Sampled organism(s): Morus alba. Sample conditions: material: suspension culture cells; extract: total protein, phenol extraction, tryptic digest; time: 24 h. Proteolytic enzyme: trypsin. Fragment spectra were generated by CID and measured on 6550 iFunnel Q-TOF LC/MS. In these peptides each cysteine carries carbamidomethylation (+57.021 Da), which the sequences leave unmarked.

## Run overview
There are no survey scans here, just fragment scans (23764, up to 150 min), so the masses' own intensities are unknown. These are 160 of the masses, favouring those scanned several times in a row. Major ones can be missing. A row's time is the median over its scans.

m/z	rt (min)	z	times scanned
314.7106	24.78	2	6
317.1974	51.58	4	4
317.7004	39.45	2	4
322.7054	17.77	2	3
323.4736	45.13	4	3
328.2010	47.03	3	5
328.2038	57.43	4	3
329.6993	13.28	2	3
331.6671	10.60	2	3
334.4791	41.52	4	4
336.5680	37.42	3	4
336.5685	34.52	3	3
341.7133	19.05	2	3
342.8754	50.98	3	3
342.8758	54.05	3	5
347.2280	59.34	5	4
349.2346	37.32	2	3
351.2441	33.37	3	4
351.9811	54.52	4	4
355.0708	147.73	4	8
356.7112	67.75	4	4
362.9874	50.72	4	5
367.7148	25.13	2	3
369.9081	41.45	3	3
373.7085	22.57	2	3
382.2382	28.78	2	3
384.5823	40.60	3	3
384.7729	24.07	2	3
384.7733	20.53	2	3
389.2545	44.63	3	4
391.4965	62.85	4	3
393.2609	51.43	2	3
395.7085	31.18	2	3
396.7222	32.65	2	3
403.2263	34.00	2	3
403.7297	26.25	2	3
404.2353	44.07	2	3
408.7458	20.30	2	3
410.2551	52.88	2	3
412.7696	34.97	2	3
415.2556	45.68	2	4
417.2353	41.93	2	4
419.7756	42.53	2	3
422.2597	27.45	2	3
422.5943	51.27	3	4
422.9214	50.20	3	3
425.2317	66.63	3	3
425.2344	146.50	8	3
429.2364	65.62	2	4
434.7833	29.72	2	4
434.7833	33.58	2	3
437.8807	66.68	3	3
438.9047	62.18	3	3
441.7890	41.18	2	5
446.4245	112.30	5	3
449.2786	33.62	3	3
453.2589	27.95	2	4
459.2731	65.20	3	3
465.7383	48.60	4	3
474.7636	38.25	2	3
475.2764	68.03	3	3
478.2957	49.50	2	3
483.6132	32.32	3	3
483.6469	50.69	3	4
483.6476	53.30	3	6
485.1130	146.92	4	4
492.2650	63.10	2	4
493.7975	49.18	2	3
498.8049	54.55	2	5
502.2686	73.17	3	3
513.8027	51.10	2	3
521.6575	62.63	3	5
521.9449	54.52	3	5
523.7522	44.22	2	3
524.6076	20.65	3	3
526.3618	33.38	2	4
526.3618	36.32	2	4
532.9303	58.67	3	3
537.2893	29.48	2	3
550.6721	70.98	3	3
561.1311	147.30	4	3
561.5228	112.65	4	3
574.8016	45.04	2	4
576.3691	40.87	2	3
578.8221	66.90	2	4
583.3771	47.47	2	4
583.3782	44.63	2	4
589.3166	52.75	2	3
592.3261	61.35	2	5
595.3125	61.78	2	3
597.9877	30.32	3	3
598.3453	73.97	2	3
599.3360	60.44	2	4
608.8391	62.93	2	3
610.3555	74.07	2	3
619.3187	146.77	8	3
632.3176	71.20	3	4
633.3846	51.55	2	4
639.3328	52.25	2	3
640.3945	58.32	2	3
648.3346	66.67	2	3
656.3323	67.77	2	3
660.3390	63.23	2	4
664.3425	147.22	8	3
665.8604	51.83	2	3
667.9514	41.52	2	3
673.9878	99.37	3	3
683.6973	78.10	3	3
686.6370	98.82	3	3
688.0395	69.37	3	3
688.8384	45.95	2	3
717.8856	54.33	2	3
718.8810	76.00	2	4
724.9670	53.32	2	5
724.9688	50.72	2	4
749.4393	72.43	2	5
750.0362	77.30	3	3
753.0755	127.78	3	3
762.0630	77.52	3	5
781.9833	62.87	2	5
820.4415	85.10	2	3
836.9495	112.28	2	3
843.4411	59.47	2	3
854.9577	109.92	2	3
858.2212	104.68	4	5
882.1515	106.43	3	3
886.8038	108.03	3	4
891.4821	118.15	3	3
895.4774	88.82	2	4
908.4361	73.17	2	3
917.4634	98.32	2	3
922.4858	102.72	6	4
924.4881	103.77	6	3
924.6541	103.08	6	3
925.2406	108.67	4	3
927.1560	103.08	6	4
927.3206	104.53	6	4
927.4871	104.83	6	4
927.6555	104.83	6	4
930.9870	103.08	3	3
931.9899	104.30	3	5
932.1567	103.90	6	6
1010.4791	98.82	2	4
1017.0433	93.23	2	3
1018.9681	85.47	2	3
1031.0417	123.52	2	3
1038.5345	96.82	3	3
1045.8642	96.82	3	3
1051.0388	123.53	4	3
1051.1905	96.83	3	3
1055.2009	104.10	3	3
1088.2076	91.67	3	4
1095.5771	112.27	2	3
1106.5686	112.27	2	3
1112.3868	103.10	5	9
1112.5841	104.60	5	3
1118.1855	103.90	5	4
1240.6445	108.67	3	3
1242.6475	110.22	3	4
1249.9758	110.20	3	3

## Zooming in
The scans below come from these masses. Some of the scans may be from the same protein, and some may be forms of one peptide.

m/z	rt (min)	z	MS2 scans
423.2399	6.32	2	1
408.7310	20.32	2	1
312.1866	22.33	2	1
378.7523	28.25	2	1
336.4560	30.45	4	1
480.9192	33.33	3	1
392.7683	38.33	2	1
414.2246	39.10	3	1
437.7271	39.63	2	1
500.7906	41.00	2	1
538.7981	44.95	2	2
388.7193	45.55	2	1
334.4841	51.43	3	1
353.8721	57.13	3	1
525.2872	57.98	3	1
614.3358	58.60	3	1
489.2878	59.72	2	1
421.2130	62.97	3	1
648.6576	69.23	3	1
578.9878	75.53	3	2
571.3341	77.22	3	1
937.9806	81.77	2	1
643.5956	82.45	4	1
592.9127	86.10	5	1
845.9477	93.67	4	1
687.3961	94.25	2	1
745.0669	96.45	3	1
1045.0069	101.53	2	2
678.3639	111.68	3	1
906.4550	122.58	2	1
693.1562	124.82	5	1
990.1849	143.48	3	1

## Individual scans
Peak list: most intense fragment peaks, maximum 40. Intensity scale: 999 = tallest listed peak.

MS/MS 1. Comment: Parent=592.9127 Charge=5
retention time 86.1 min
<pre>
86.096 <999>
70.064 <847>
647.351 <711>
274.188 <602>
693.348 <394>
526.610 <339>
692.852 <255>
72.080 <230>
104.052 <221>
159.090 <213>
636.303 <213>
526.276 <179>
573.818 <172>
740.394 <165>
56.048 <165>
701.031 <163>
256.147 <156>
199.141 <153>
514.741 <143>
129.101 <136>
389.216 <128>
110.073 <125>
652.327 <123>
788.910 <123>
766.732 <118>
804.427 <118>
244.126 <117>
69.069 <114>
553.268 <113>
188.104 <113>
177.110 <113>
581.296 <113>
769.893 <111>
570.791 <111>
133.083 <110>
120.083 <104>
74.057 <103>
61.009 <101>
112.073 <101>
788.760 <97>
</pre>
Putative peptide: DKVYPEGTHIMIPWFERPVIYDVR (fairly high, 90%)
From: Prohibitin (L484_010535, W9R5K3, Morus notabilis)
Labelled peaks: y2 at 274.188; y3 at 389.216; y9++ at 573.818; y10++ at 647.351; y11++ at 740.394; y12++ at 788.910; y12+++ at 526.276; b2 at 244.126; b10++ at 570.791; b11++ at 636.303; b12++ at 692.852; imm. P at 70.064; imm. V at 72.080; imm. L/I at 86.096; imm. M at 104.052; imm. H at 110.073; imm. F at 120.083; imm. W at 159.090; y12+++ M+1 at 526.610; b12++ M+1 at 693.348

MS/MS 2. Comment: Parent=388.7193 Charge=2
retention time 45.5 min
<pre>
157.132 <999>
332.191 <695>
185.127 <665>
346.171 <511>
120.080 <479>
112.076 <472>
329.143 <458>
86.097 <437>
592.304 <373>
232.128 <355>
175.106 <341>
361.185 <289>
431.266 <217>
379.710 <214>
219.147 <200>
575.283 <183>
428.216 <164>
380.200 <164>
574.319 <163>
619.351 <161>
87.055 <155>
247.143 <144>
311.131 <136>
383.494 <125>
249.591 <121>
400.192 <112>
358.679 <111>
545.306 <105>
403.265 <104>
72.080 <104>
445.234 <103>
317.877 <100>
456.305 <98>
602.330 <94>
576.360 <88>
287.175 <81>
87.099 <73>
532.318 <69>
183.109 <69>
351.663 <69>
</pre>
Putative peptide: unknown

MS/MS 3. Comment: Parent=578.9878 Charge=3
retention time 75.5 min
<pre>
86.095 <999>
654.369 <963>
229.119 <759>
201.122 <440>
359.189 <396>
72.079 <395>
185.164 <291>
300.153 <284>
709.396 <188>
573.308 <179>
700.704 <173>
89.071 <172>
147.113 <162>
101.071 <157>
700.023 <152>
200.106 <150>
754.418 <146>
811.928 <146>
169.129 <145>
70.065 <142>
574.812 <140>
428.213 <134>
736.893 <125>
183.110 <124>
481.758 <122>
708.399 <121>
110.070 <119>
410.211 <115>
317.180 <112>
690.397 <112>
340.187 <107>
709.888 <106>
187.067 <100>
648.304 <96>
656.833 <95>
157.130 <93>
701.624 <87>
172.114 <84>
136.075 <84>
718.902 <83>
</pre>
Putative peptide: LDAQPELFIHIVPDK (fairly high, 90%)
From: Heat shock cognate protein 80 (L484_020213, W9RXY8, Morus notabilis)
Labelled peaks: y1 at 147.113; y3 at 359.189; y6 at 708.399; y11++ at 654.369; b2 at 229.119; b3 at 300.153; b4 at 428.213; y6-H2O at 690.397; y12-H2O++ at 709.396; y12-NH3++ at 709.888; a2 at 201.122; p-NH3+++ at 573.308; PEL internal at 340.187; imm. P at 70.065; imm. V at 72.079; imm. L/I at 86.095; imm. Q at 101.071; imm. H at 110.070

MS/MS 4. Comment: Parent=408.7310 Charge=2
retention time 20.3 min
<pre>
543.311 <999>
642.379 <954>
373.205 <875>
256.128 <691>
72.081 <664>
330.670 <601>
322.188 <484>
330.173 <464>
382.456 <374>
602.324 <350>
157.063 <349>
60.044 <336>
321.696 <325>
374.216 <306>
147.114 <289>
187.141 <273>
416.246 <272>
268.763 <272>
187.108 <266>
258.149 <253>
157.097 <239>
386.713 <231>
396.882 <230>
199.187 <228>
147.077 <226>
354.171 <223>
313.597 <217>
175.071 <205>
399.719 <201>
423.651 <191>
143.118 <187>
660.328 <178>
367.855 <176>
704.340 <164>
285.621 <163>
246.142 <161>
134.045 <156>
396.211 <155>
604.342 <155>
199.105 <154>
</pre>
Putative peptide: SSVGIPEK (fairly high, 90%)
From: 65-kDa microtubule-associated protein 1 (L484_012448, W9R8X5, Morus notabilis)
Labelled peaks: y1 at 147.114; y3 at 373.205; y5 at 543.311; y6 at 642.379; y6++ at 321.696; b2 at 175.071; y2-H2O at 258.149; b2-H2O at 157.063; b3-H2O at 256.128; a1 at 60.044; a2 at 147.077; a3 at 246.142; p-H2O++ at 399.719; VG internal at 157.097; SV internal at 187.108; imm. V at 72.081

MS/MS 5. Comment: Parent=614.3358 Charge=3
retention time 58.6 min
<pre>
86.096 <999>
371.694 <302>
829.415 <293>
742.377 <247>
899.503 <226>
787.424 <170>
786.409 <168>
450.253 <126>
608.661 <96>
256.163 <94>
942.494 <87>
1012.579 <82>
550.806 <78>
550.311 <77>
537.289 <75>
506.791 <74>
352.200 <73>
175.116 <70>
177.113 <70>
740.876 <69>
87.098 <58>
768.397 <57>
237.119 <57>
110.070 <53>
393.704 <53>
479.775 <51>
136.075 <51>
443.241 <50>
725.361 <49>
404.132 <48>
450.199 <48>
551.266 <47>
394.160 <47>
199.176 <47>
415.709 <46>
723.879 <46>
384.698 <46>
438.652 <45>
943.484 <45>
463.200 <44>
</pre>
Putative peptide: LTHVYTAILSPNNELR (fairly high, 90%)
From: Calnexin homolog (L484_004691, W9S9M2, Morus notabilis)
Labelled peaks: y1 at 175.116; y6 at 742.377; y6++ at 371.694; y7 at 829.415; y8 at 942.494; b3 at 352.200; b7 at 786.409; b7++ at 393.704; b8 at 899.503; b8++ at 450.253; b9 at 1012.579; b9++ at 506.791; b10++ at 550.311; y6-NH3 at 725.361; b7-H2O at 768.397; b7-H2O++ at 384.698; p-NH3+++ at 608.661; imm. L/I at 86.096; imm. H at 110.070; imm. Y at 136.075; imm. L/I M+1 at 87.098

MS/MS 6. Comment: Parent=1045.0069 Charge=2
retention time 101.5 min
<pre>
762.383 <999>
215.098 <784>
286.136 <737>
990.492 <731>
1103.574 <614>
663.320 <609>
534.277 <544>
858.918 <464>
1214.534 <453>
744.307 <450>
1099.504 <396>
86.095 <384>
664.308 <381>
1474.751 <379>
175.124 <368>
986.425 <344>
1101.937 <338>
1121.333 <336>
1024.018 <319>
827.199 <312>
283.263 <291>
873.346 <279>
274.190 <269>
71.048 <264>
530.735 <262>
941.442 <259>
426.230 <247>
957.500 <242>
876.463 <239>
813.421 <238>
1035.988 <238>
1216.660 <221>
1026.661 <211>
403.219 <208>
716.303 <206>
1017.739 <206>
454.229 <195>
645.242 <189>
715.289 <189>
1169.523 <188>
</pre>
Putative peptide: VDAVDDEELLDLVEMEVR (high, 99%)
From: Elongation factor Tu (L484_025018, W9QVI5, Morus notabilis)
Labelled peaks: y2 at 274.190; y4 at 534.277; y5 at 663.320; y6 at 762.383; y8 at 990.492; y9 at 1103.574; y10 at 1216.660; y12 at 1474.751; b3 at 286.136; b7 at 744.307; b8 at 873.346; b9 at 986.425; b10 at 1099.504; b11 at 1214.534; p-H2O++ at 1035.988; imm. L/I at 86.095

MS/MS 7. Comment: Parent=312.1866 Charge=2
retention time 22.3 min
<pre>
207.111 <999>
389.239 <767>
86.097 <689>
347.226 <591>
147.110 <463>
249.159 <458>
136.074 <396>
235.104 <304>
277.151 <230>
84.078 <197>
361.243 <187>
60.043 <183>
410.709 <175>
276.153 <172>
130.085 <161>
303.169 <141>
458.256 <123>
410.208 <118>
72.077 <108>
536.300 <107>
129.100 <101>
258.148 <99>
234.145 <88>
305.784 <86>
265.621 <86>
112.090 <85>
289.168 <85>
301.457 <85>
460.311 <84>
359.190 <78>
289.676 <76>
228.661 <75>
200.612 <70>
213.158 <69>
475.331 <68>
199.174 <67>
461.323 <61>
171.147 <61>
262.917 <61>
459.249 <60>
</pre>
Putative peptide: none found

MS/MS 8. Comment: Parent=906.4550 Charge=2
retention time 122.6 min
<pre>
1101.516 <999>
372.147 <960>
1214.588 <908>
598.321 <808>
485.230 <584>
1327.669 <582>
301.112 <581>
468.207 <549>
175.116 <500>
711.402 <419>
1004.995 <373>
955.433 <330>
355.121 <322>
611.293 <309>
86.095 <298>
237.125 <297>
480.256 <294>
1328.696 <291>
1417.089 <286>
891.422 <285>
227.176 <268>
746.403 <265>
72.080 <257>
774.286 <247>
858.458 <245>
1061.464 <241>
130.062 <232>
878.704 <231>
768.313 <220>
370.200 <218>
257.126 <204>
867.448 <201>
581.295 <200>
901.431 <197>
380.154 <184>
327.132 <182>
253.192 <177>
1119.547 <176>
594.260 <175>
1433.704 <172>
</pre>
Putative peptide: DNAALLIFDEVMTGFR (high, 98%)
From: glutamate-1-semialdehyde 2,1-aminomutase (L484_008822, W9R5H4, Morus notabilis)
Labelled peaks: y1 at 175.116; y4 at 480.256; y5 at 611.293; y9 at 1101.516; y10 at 1214.588; y11 at 1327.669; b3 at 301.112; b4 at 372.147; b5 at 485.230; b6 at 598.321; b7 at 711.402; b8 at 858.458; b13 at 1433.704; y5-NH3 at 594.260; b4-NH3 at 355.121; b5-NH3 at 468.207; b6-NH3 at 581.295; LL internal at 227.176; NAA internal at 257.126; imm. V at 72.080; imm. L/I at 86.095

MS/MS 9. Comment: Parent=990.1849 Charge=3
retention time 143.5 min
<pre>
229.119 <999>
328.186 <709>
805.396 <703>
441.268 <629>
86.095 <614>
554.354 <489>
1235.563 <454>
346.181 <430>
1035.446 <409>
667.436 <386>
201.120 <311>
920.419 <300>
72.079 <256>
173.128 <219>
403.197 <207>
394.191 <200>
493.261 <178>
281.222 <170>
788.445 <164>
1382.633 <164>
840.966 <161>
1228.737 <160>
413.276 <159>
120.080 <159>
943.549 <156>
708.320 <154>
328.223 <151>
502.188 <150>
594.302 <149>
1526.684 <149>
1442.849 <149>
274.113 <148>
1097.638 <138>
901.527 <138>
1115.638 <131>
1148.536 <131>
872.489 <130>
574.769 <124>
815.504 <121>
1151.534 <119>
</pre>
Putative peptide: DLVLLLFETALLTSGFSLDDPNTFGNR (high, 99%)
From: Heat shock cognate protein 80 (L484_020213, W9RXY8, Morus notabilis)
Labelled peaks: y3 at 346.181; y4 at 493.261; y5 at 594.302; y7 at 805.396; y7++ at 403.197; y8 at 920.419; y9 at 1035.446; y10 at 1148.536; y10++ at 574.769; y11 at 1235.563; y12 at 1382.633; y14 at 1526.684; y21++ at 1151.534; b2 at 229.119; b3 at 328.186; b4 at 441.268; b5 at 554.354; b6 at 667.436; b8 at 943.549; b10 at 1115.638; b11 at 1228.737; b13 at 1442.849; y7-H2O++ at 394.191; b10-H2O at 1097.638; a2 at 201.120; a4 at 413.276; LLT internal at 328.223; imm. V at 72.079; imm. L/I at 86.095; imm. F at 120.080

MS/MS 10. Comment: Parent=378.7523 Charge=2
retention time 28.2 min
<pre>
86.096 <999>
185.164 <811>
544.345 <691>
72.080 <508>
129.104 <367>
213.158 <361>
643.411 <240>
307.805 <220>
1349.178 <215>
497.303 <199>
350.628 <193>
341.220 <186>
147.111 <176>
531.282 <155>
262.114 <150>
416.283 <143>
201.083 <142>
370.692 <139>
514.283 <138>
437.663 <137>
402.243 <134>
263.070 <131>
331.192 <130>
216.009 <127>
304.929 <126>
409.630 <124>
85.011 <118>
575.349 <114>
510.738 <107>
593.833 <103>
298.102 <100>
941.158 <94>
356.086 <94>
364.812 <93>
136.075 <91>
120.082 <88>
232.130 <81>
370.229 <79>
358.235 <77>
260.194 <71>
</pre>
Putative peptide: LVGINLK (very low, 20%) / IVQGVLK (very low, 20%) / LVQGVIK (very low, 20%)
Labelled peaks for the leading candidate: y1 at 147.111; y2 at 260.194; y5 at 544.345; y6 at 643.411; b2 at 213.158; b5 at 497.303; a2 at 185.164; imm. V at 72.080; imm. L/I at 86.096

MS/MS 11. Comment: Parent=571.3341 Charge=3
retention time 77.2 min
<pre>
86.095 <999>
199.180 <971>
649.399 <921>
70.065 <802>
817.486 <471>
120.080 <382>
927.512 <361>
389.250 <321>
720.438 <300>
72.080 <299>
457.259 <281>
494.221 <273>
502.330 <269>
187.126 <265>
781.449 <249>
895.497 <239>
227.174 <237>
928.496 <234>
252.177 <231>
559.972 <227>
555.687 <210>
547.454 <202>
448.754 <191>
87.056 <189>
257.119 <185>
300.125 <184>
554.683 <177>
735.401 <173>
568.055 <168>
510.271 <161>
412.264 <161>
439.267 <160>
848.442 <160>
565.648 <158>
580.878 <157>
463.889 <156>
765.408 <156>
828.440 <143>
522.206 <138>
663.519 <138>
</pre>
Putative peptide: LIGQAIANNPAFITLR (fairly high, 90%)
From: Prohibitin (L484_010535, W9R5K3, Morus notabilis)
Labelled peaks: y3 at 389.250; y4 at 502.330; y5 at 649.399; y6 at 720.438; y7 at 817.486; b2 at 227.174; b8 at 781.449; b9 at 895.497; y8-H2O++ at 457.259; a2 at 199.180; p-NH3+++ at 565.648; ANN internal at 300.125; imm. P at 70.065; imm. L/I at 86.095; imm. N at 87.056; imm. F at 120.080

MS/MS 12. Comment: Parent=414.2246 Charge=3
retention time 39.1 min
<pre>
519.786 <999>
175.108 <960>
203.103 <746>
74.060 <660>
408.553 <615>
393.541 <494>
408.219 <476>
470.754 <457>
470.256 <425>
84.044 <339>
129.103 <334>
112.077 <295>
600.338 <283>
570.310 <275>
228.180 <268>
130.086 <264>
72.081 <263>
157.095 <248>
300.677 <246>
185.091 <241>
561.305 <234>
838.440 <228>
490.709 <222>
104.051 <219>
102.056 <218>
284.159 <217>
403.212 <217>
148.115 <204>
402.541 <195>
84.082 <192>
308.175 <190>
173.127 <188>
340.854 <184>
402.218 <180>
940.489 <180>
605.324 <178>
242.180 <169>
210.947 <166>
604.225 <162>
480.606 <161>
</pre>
Putative peptide: TTVTGVEMFKK (high, 99%)
From: Elongation factor Tu (L484_025018, W9QVI5, Morus notabilis)
Labelled peaks: y1++ at 74.060; y7 at 838.440; y8++ at 470.256; y9++ at 519.786; y10++ at 570.310; b2 at 203.103; b4 at 403.212; y1-H2O at 129.103; y1-NH3 at 130.086; y10-H2O++ at 561.305; b2-H2O at 185.091; b3-H2O at 284.159; a2 at 175.108; p-H2O+++ at 408.219; p-NH3+++ at 408.553; GV internal at 157.095; imm. V at 72.081; imm. E-H2O at 84.044; imm. K-NH3 at 84.082; imm. E at 102.056; imm. M at 104.051; y8++ M+1 at 470.754

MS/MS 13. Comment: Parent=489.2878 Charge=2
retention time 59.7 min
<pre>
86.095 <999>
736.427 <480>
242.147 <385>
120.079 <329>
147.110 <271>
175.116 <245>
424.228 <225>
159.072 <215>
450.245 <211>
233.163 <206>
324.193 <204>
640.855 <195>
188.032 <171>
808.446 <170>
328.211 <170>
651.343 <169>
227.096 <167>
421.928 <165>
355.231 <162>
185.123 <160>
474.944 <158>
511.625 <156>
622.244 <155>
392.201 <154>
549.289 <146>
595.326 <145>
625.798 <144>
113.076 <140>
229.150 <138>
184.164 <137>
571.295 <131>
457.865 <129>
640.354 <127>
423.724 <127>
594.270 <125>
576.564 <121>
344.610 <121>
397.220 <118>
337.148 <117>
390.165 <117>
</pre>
Putative peptide: IQLFESIK (medium, 75%)
From: threonine--tRNA ligase (L484_027813, W9RCY1, Morus notabilis), if the peptide is right
Labelled peaks: y1 at 147.110; y6 at 736.427; b2 at 242.147; b3 at 355.231; y7-NH3++ at 424.228; imm. L/I at 86.095; imm. F at 120.079

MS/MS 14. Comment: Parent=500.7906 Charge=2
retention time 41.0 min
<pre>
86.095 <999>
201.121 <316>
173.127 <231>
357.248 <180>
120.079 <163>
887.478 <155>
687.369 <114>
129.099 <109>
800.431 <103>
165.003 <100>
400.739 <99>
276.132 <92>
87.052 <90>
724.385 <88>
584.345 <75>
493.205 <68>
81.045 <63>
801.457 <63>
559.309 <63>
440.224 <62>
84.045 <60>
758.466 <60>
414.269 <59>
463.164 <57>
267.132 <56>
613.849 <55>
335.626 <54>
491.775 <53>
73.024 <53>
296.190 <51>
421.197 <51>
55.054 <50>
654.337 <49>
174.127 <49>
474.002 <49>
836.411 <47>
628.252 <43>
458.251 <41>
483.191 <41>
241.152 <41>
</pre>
Putative peptide: LSLQSDPIK (high, 99%)
From: threonine--tRNA ligase (L484_027813, W9RCY1, Morus notabilis)
Labelled peaks: y3 at 357.248; y5 at 559.309; y6 at 687.369; y7 at 800.431; y8 at 887.478; b2 at 201.121; b3-H2O at 296.190; a2 at 173.127; p-H2O++ at 491.775; imm. Q-NH3 at 84.045; imm. L/I at 86.095

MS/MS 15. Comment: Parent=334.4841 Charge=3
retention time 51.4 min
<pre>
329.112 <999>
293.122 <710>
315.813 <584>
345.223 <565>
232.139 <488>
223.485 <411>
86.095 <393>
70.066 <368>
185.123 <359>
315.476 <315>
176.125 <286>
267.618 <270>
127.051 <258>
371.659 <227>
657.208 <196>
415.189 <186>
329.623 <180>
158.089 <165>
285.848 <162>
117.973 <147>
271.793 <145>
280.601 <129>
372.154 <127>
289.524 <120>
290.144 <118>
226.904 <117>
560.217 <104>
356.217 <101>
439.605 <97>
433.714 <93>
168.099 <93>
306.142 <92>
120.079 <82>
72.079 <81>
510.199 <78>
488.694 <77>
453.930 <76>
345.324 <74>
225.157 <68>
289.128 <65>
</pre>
Putative peptide: unidentified

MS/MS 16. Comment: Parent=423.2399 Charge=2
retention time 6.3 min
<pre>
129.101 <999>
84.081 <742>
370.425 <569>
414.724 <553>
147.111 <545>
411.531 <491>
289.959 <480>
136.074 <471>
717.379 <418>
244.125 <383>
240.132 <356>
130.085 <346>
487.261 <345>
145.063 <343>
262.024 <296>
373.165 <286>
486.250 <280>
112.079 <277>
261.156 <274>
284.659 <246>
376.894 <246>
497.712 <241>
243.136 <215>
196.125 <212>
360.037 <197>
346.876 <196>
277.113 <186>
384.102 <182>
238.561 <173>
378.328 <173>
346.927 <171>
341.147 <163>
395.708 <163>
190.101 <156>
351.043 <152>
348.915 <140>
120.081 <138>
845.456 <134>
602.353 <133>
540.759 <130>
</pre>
Putative peptide: KDELVNK (high, 99%)
From: Uncharacterized protein (L484_001899, W9RXE9, Morus notabilis)
Labelled peaks: y1 at 147.111; y2 at 261.156; y5 at 602.353; y6 at 717.379; b2 at 244.125; b3 at 373.165; b4 at 486.250; y1-H2O at 129.101; y1-NH3 at 130.085; p-NH3++ at 414.724; imm. K-NH3 at 84.081

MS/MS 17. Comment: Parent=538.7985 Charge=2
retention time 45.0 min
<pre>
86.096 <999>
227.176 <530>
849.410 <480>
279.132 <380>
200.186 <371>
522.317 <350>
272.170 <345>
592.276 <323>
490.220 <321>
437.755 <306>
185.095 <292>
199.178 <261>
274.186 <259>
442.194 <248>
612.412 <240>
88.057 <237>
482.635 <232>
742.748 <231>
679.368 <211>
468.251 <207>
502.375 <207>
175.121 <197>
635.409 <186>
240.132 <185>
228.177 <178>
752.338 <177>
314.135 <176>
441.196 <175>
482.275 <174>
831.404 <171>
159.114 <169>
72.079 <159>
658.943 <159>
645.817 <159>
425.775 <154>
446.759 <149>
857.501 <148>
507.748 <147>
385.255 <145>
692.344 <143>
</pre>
Putative peptide: [Acetyl]-AAEQIHIPR (high, 99%)
From: Putative aldo-keto reductase 1 (L484_024588, W9RQW4, Morus notabilis)
Labelled peaks: y1 at 175.121; y2 at 272.170; y3 at 385.255; y4 at 522.317; y5 at 635.409; y7++ at 446.759; y8++ at 482.275; b2 at 185.095; b3 at 314.135; b4 at 442.194; b6 at 692.344; y7-H2O++ at 437.755; imm. L/I at 86.096

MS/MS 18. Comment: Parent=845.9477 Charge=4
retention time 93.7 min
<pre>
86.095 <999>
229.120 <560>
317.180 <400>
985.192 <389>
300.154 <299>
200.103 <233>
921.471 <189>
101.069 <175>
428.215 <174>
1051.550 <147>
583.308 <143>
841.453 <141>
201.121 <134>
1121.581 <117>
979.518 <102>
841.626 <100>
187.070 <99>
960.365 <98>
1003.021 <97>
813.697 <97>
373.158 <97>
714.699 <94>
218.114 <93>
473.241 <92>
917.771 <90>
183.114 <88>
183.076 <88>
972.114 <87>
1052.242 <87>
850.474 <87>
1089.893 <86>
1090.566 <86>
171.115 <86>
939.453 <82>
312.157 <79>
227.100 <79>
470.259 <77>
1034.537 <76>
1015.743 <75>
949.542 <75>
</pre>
Compared with scan 3, the neutral mass is about 1645.82 Da heavier. Recurring here: that scan's b2, b3 and b4.
Putative peptide: LDAQPELFIHIVPDKTNNTLSIIDSGIGMTK (fairly high, 90%)
From: Heat shock cognate protein 80 (L484_020213, W9RXY8, Morus notabilis)
Labelled peaks: y9 at 921.471; y10 at 1034.537; y11 at 1121.581; y19++ at 1003.021; y27+++ at 985.192; y29+++ at 1051.550; y30+++ at 1089.893; b2 at 229.120; b3 at 300.154; b4 at 428.215; a2 at 201.121; p-H2O++++ at 841.453; DA internal at 187.070; AQ internal at 200.103; PE internal at 227.100; VPD internal at 312.157; imm. L/I at 86.095; imm. Q at 101.069

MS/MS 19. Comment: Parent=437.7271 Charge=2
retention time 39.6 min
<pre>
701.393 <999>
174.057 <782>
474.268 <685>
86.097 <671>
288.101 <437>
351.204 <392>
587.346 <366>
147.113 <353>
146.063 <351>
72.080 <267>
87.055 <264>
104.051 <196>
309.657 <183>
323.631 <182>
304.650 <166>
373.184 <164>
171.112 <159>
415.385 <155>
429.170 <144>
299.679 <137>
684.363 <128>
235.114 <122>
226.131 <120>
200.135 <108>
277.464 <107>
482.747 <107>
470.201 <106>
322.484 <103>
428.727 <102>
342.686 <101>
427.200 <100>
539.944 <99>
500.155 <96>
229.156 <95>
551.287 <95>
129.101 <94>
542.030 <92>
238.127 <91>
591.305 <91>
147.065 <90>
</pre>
Putative peptide: [Acetyl]-MNLNNVK (fairly high, 95%)
From: Prohibitin (L484_010535, W9R5K3, Morus notabilis)
Labelled peaks: y1 at 147.113; y4 at 474.268; y5 at 587.346; y6 at 701.393; y6++ at 351.204; b1 at 174.057; b2 at 288.101; y1-H2O at 129.101; y2-NH3 at 229.156; y6-NH3 at 684.363; y6-NH3++ at 342.686; a1 at 146.063; a3 at 373.184; p-H2O++ at 428.727; imm. V at 72.080; imm. L/I at 86.097; imm. N at 87.055; imm. M at 104.051; a1 M+1 at 147.065

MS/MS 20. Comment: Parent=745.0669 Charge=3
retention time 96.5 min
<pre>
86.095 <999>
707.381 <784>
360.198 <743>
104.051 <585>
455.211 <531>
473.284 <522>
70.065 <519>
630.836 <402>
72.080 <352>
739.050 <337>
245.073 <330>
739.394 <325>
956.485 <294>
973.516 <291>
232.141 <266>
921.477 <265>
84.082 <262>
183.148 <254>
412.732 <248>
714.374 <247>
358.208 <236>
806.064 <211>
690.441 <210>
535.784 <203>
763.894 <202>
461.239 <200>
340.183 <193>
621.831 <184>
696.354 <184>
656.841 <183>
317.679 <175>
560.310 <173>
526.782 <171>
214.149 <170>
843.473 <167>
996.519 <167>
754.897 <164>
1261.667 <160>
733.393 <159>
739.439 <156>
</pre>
Putative peptide: QLDKPFLMPIEDVFSIQGR (high, 99%)
From: Elongation factor Tu (L484_025018, W9QVI5, Morus notabilis)
Labelled peaks: y2 at 232.141; y3 at 360.198; y4 at 473.284; y5 at 560.310; y6 at 707.381; y8 at 921.477; y8++ at 461.239; y11++ at 630.836; y12++ at 696.354; y17++ at 996.519; b8 at 973.516; b9++ at 535.784; b11++ at 656.841; b12++ at 714.374; b13++ at 763.894; y11-H2O++ at 621.831; b7-H2O++ at 412.732; b8-NH3 at 956.485; b9-H2O++ at 526.782; b13-H2O++ at 754.897; p-H2O+++ at 739.050; p-NH3+++ at 739.394; PIE internal at 340.183; PIED internal at 455.211; imm. P at 70.065; imm. V at 72.080; imm. L/I at 86.095; imm. M at 104.051

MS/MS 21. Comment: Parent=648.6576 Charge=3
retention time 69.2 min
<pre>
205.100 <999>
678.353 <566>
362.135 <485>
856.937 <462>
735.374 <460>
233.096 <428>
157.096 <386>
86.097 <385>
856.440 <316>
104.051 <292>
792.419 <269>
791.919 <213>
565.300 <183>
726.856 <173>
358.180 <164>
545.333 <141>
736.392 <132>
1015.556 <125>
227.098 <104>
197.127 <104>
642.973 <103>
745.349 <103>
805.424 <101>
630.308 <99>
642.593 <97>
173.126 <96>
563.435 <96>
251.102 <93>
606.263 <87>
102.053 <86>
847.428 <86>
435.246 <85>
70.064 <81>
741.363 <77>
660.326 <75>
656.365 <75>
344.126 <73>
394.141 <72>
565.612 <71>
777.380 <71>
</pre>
Putative peptide: TMEINPENPIMEELRK (high, 99%)
From: Heat shock cognate protein 80 (L484_020213, W9RXY8, Morus notabilis)
Labelled peaks: y4 at 545.333; y6 at 805.424; y8 at 1015.556; y9++ at 565.300; y11++ at 678.353; y12++ at 735.374; y13++ at 791.919; y14++ at 856.440; b2 at 233.096; b3 at 362.135; y5-H2O at 656.365; y12-NH3++ at 726.856; y14-H2O++ at 847.428; b3-H2O at 344.126; a2 at 205.100; p-NH3+++ at 642.973; imm. P at 70.064; imm. L/I at 86.097; imm. M at 104.051; y13++ M+1 at 792.419; y14++ M+1 at 856.937

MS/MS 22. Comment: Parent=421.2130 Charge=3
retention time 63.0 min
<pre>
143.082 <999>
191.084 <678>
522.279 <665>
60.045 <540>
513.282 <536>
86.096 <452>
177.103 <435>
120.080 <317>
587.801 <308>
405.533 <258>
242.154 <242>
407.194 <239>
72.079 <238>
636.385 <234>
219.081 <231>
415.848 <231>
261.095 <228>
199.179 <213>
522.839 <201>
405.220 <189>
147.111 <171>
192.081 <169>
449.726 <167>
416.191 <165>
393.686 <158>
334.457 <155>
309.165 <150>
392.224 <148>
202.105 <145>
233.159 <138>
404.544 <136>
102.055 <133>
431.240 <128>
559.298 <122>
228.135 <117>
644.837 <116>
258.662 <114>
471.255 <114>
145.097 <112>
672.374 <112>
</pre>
Putative peptide: SMEELLQHFK (high, 99%)
From: threonine--tRNA ligase (L484_027813, W9RCY1, Morus notabilis)
Labelled peaks: y1 at 147.111; y3 at 431.240; y4 at 559.298; y5 at 672.374; y8++ at 522.279; y9++ at 587.801; b2 at 219.081; y8-H2O++ at 513.282; a1 at 60.045; a2 at 191.084; imm. L/I at 86.096; imm. E at 102.055; imm. F at 120.080

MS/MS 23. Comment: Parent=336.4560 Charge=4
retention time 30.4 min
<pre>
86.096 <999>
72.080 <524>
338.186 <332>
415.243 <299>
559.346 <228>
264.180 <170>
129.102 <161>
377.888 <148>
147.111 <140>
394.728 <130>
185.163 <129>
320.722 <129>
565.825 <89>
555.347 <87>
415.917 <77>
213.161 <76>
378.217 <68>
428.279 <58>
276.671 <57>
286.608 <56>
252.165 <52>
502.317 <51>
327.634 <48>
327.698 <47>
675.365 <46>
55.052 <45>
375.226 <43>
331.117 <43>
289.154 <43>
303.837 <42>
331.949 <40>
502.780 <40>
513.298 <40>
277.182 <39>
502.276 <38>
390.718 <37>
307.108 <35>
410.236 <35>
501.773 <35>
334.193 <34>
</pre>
Putative peptide: VIKDVLGDKVEK (high, 99%)
From: Heat shock cognate protein 80 (L484_020213, W9RXY8, Morus notabilis)
Labelled peaks: y1 at 147.111; y3 at 375.226; y4++ at 252.165; y6 at 675.365; y6++ at 338.186; y7++ at 394.728; y9++ at 501.773; y10++ at 565.825; y11+++ at 415.243; b2 at 213.161; b5 at 555.347; y1-H2O at 129.102; a2 at 185.163; p-H2O++++ at 331.949; imm. V at 72.080; imm. L/I at 86.096; y9++ M+1 at 502.276; y9++ M+2 at 502.780

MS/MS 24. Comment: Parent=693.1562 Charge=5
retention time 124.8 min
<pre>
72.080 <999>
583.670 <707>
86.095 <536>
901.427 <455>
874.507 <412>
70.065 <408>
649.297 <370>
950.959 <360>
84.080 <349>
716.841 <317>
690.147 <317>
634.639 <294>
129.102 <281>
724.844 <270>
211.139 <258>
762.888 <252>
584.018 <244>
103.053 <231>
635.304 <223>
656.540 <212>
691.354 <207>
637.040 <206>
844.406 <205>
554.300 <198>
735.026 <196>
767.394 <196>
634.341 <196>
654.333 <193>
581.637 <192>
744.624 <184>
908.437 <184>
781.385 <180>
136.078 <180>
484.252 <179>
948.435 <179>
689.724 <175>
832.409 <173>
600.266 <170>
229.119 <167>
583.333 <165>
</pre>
Putative peptide: no reliable match

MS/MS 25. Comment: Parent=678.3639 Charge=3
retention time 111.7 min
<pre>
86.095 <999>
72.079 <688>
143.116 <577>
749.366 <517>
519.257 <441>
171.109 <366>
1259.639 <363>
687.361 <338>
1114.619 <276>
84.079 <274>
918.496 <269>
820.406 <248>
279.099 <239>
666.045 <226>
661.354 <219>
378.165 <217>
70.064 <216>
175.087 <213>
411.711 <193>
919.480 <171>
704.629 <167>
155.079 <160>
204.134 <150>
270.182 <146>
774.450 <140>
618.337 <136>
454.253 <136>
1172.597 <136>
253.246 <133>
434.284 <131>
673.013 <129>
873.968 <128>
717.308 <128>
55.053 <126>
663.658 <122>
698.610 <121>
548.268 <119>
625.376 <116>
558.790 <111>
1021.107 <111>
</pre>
Putative peptide: GLVDYIISGPVVAMVWEGK (high, 99%)
From: Nucleoside diphosphate kinase (L484_001634, W9SL33, Morus notabilis)
Labelled peaks: y2 at 204.134; y4 at 519.257; y5 at 618.337; y6 at 749.366; y7 at 820.406; y8 at 919.480; y11 at 1172.597; y12 at 1259.639; b3 at 270.182; b5 at 548.268; b6 at 661.354; b7 at 774.450; b9 at 918.496; b11 at 1114.619; a2 at 143.116; DY internal at 279.099; VDY internal at 378.165; imm. P at 70.064; imm. V at 72.079; imm. L/I at 86.095

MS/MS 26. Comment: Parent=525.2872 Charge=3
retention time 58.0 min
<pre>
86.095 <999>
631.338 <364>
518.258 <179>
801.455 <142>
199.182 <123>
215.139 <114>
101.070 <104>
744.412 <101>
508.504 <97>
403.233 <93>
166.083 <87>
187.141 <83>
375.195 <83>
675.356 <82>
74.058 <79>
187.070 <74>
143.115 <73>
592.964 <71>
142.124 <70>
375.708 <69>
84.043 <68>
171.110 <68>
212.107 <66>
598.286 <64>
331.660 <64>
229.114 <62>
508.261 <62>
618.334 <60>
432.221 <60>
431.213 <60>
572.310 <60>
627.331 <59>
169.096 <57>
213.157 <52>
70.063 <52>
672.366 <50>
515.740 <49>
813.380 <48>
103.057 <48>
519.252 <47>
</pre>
Putative peptide: ITSELTQGILDAGQK (high, 99%)
From: glutamate-1-semialdehyde 2,1-aminomutase (L484_008822, W9R5H4, Morus notabilis)
Labelled peaks: y4 at 403.233; y5 at 518.258; y6 at 631.338; y7 at 744.412; y8 at 801.455; b2 at 215.139; b4 at 431.213; b6-H2O at 627.331; a2 at 187.141; DA internal at 187.070; imm. E-H2O at 84.043; imm. L/I at 86.095; imm. Q at 101.070

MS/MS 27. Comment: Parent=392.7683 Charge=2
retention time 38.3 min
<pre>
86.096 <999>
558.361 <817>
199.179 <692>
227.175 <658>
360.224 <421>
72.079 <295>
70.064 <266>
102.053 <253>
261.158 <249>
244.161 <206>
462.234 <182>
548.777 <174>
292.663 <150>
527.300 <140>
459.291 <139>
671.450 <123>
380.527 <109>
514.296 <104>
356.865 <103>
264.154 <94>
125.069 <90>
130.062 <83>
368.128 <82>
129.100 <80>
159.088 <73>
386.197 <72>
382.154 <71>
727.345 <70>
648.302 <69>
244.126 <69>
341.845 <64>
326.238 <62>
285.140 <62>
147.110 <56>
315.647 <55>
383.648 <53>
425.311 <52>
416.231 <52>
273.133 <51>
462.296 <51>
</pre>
Putative peptide: LLVVVNK (high, 99%)
From: Eukaryotic peptide chain release factor GTP-binding subunit (L484_022727, W9SCB4, Morus notabilis)
Labelled peaks: y1 at 147.110; y2 at 261.158; y3 at 360.224; y4 at 459.291; y5 at 558.361; y6 at 671.450; b2 at 227.175; b3 at 326.238; b4 at 425.311; y2-NH3 at 244.126; a2 at 199.179; imm. V at 72.079; imm. L/I at 86.096

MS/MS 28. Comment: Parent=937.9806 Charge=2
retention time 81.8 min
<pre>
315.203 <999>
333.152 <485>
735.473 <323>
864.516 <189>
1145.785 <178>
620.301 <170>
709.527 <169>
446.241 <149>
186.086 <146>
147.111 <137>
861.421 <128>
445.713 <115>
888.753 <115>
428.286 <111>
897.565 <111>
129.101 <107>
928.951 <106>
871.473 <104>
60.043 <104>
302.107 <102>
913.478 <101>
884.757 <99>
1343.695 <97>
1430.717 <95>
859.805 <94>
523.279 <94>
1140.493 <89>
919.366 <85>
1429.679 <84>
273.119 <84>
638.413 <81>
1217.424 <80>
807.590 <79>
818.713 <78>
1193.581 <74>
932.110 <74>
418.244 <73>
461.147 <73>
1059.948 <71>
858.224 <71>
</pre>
Putative peptide: ANFLSSEDFEPPLIPAK (high, 99%)
From: Calnexin homolog (L484_004691, W9S9M2, Morus notabilis)
Labelled peaks: y1 at 147.111; y3 at 315.203; y4 at 428.286; y6 at 638.413; y7 at 735.473; y8 at 864.516; b2 at 186.086; b3 at 333.152; b4 at 446.241; b6 at 620.301; b10 at 1140.493; y1-H2O at 129.101; b13-H2O at 1429.679; a4 at 418.244; imm. S at 60.043

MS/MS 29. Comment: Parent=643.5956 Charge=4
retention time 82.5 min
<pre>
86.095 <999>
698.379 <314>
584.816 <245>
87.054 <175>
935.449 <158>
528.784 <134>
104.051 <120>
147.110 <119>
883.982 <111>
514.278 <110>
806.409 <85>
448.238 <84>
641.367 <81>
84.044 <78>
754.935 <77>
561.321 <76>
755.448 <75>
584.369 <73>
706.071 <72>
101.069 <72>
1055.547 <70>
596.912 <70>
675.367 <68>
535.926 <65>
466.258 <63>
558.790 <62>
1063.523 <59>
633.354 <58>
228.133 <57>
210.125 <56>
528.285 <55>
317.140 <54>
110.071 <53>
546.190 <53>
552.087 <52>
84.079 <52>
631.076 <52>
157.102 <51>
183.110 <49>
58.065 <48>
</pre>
Putative peptide: KVFLHSDDLLLNLQEMNLETAK (fairly high, 90%)
From: Prohibitin (L484_010535, W9R5K3, Morus notabilis)
Labelled peaks: y4 at 448.238; y5 at 561.321; y6 at 675.367; y7 at 806.409; y8 at 935.449; y9 at 1063.523; b9 at 1055.547; b9++ at 528.285; b10++ at 584.816; b11++ at 641.367; b12++ at 698.379; b13++ at 754.935; LN internal at 228.133; imm. E-H2O at 84.044; imm. K-NH3 at 84.079; imm. L/I at 86.095; imm. M at 104.051; imm. H at 110.071

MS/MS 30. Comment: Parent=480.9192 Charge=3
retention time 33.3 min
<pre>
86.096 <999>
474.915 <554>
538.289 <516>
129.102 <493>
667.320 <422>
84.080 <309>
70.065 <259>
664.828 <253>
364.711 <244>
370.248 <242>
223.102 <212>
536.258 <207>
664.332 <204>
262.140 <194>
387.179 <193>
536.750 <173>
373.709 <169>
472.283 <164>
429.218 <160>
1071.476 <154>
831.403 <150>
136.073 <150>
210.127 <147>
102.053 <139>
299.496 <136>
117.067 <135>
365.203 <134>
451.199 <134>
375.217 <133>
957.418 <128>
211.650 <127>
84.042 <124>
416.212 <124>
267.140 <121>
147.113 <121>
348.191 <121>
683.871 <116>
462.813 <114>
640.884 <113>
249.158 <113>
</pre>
Putative peptide: LKQPGSYEYLDK (high, 99%)
From: glutamate-1-semialdehyde 2,1-aminomutase (L484_008822, W9R5H4, Morus notabilis)
Labelled peaks: y1 at 147.113; y2 at 262.140; y3 at 375.217; y4 at 538.289; y5 at 667.320; y9++ at 536.258; y11++ at 664.332; b3 at 370.248; y1-H2O at 129.102; y8-NH3 at 957.418; p-H2O+++ at 474.915; imm. P at 70.065; imm. K-NH3 at 84.080; imm. L/I at 86.096; imm. Y at 136.073; y11++ M+1 at 664.828

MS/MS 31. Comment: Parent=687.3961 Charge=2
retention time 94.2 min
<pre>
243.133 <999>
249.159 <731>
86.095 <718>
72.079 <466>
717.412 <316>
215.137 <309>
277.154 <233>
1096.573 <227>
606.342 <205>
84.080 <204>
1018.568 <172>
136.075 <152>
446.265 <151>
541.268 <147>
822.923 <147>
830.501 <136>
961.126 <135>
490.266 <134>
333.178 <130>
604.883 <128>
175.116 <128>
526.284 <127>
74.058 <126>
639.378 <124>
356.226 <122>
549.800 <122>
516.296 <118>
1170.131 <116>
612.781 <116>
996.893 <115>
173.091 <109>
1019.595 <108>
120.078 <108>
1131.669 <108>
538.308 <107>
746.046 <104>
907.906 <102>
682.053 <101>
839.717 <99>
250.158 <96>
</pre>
Putative peptide: LELSTLLSALGEK (high, 99%)
From: 65-kDa microtubule-associated protein 1 (L484_012448, W9R8X5, Morus notabilis)
Labelled peaks: y3 at 333.178; y4 at 446.265; y7 at 717.412; y8 at 830.501; y10 at 1018.568; y11 at 1131.669; b2 at 243.133; b5-H2O at 526.284; b6-H2O at 639.378; a2 at 215.137; imm. K-NH3 at 84.080; imm. L/I at 86.095

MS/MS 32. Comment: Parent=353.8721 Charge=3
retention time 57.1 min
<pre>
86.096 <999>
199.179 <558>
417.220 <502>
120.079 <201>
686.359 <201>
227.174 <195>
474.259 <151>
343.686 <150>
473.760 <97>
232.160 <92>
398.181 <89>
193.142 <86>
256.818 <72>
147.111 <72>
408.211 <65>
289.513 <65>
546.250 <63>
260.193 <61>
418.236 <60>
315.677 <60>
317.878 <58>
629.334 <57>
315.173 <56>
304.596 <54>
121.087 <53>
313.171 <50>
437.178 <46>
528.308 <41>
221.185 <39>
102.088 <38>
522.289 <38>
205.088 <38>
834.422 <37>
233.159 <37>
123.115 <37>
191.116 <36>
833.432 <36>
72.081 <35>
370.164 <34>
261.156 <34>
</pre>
Putative peptide: LLFGTMHIK (high, 99%)
From: cysteine dioxygenase (L484_001946, W9SHQ8, Morus notabilis)
Labelled peaks: y1 at 147.111; y2 at 260.193; y5 at 629.334; y5++ at 315.173; y6 at 686.359; y6++ at 343.686; y7 at 833.432; y7++ at 417.220; y8++ at 473.760; b2 at 227.174; y7-H2O++ at 408.211; a2 at 199.179; LF internal at 261.156; imm. L/I at 86.096; imm. F at 120.079

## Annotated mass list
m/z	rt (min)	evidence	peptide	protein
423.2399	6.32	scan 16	KDELVNK	Uncharacterized protein (W9RXE9)
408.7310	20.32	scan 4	SSVGIPEK	65-kDa microtubule-associated protein 1 (W9R8X5)
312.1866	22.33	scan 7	unknown	-
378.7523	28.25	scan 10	LVGINLK (only a guess)	-
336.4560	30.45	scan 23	VIKDVLGDKVEK	Heat shock cognate protein 80 (W9RXY8)
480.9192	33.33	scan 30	LKQPGSYEYLDK	glutamate-1-semialdehyde 2,1-aminomutase (W9R5H4)
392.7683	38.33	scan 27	LLVVVNK	Eukaryotic peptide chain release factor GTP-binding subunit (W9SCB4)
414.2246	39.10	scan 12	TTVTGVEMFKK	Elongation factor Tu (W9QVI5)
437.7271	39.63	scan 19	[Acetyl]-MNLNNVK	Prohibitin (W9R5K3)
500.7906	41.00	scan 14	LSLQSDPIK	threonine--tRNA ligase (W9RCY1)
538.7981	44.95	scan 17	[Acetyl]-AAEQIHIPR	Putative aldo-keto reductase 1 (W9RQW4)
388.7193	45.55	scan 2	unknown	-
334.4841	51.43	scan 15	unknown	-
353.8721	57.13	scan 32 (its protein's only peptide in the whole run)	LLFGTMHIK	cysteine dioxygenase (W9SHQ8) (rests on one peptide)
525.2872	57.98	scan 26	ITSELTQGILDAGQK	glutamate-1-semialdehyde 2,1-aminomutase (W9R5H4)
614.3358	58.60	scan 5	LTHVYTAILSPNNELR	Calnexin homolog (W9S9M2)
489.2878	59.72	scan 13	IQLFESIK (uncertain)	threonine--tRNA ligase (W9RCY1), if the peptide is right
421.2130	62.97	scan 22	SMEELLQHFK	threonine--tRNA ligase (W9RCY1)
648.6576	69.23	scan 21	TMEINPENPIMEELRK	Heat shock cognate protein 80 (W9RXY8)
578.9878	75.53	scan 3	LDAQPELFIHIVPDK	Heat shock cognate protein 80 (W9RXY8)
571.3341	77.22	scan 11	LIGQAIANNPAFITLR	Prohibitin (W9R5K3)
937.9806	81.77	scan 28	ANFLSSEDFEPPLIPAK	Calnexin homolog (W9S9M2)
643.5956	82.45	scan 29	KVFLHSDDLLLNLQEMNLETAK	Prohibitin (W9R5K3)
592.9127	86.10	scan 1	DKVYPEGTHIMIPWFERPVIYDVR	Prohibitin (W9R5K3)
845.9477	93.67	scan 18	LDAQPELFIHIVPDKTNNTLSIIDSGIGMTK	Heat shock cognate protein 80 (W9RXY8)
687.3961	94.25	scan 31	LELSTLLSALGEK	65-kDa microtubule-associated protein 1 (W9R8X5)
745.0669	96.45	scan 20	QLDKPFLMPIEDVFSIQGR	Elongation factor Tu (W9QVI5)
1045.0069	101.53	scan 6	VDAVDDEELLDLVEMEVR	Elongation factor Tu (W9QVI5)
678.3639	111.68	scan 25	GLVDYIISGPVVAMVWEGK	Nucleoside diphosphate kinase (W9SL33)
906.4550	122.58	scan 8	DNAALLIFDEVMTGFR	glutamate-1-semialdehyde 2,1-aminomutase (W9R5H4)
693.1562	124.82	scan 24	unknown	-
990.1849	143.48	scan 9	DLVLLLFETALLTSGFSLDDPNTFGNR	Heat shock cognate protein 80 (W9RXY8)

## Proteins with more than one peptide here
- Scans 1, 11, 19 and 29: 4 peptides of Prohibitin (L484_010535, W9R5K3, Morus notabilis). These scans cover residues 1-7, 57-80, 233-248 and 266-287 of its 288 residues.
- Scans 3, 9, 18, 21 and 23: 5 peptides of Heat shock cognate protein 80 (L484_020213, W9RXY8, Morus notabilis). These scans cover residues 57-87, 545-556, 604-619 and 632-658 of its 732 residues.
- Scans 4 and 31: 2 peptides of 65-kDa microtubule-associated protein 1 (L484_012448, W9R8X5, Morus notabilis). These scans cover residues 172-192 of its 679 residues.
- Scans 5 and 28: 2 peptides of Calnexin homolog (L484_004691, W9S9M2, Morus notabilis). These scans cover residues 182-197 and 208-224 of its 548 residues.
- Scans 6, 12 and 20: 3 peptides of Elongation factor Tu (L484_025018, W9QVI5, Morus notabilis). These scans cover residues 214-231, 284-302 and 333-343 of its 473 residues.
- Scans 8, 26 and 30: 3 peptides of glutamate-1-semialdehyde 2,1-aminomutase (L484_008822, W9R5H4, Morus notabilis). These scans cover residues 280-295 and 366-392 of its 476 residues.
- Scans 14 and 22: 2 peptides of threonine--tRNA ligase (L484_027813, W9RCY1, Morus notabilis). These scans cover residues 91-99 and 609-618 of its 625 residues. Scan 13 may belong here too.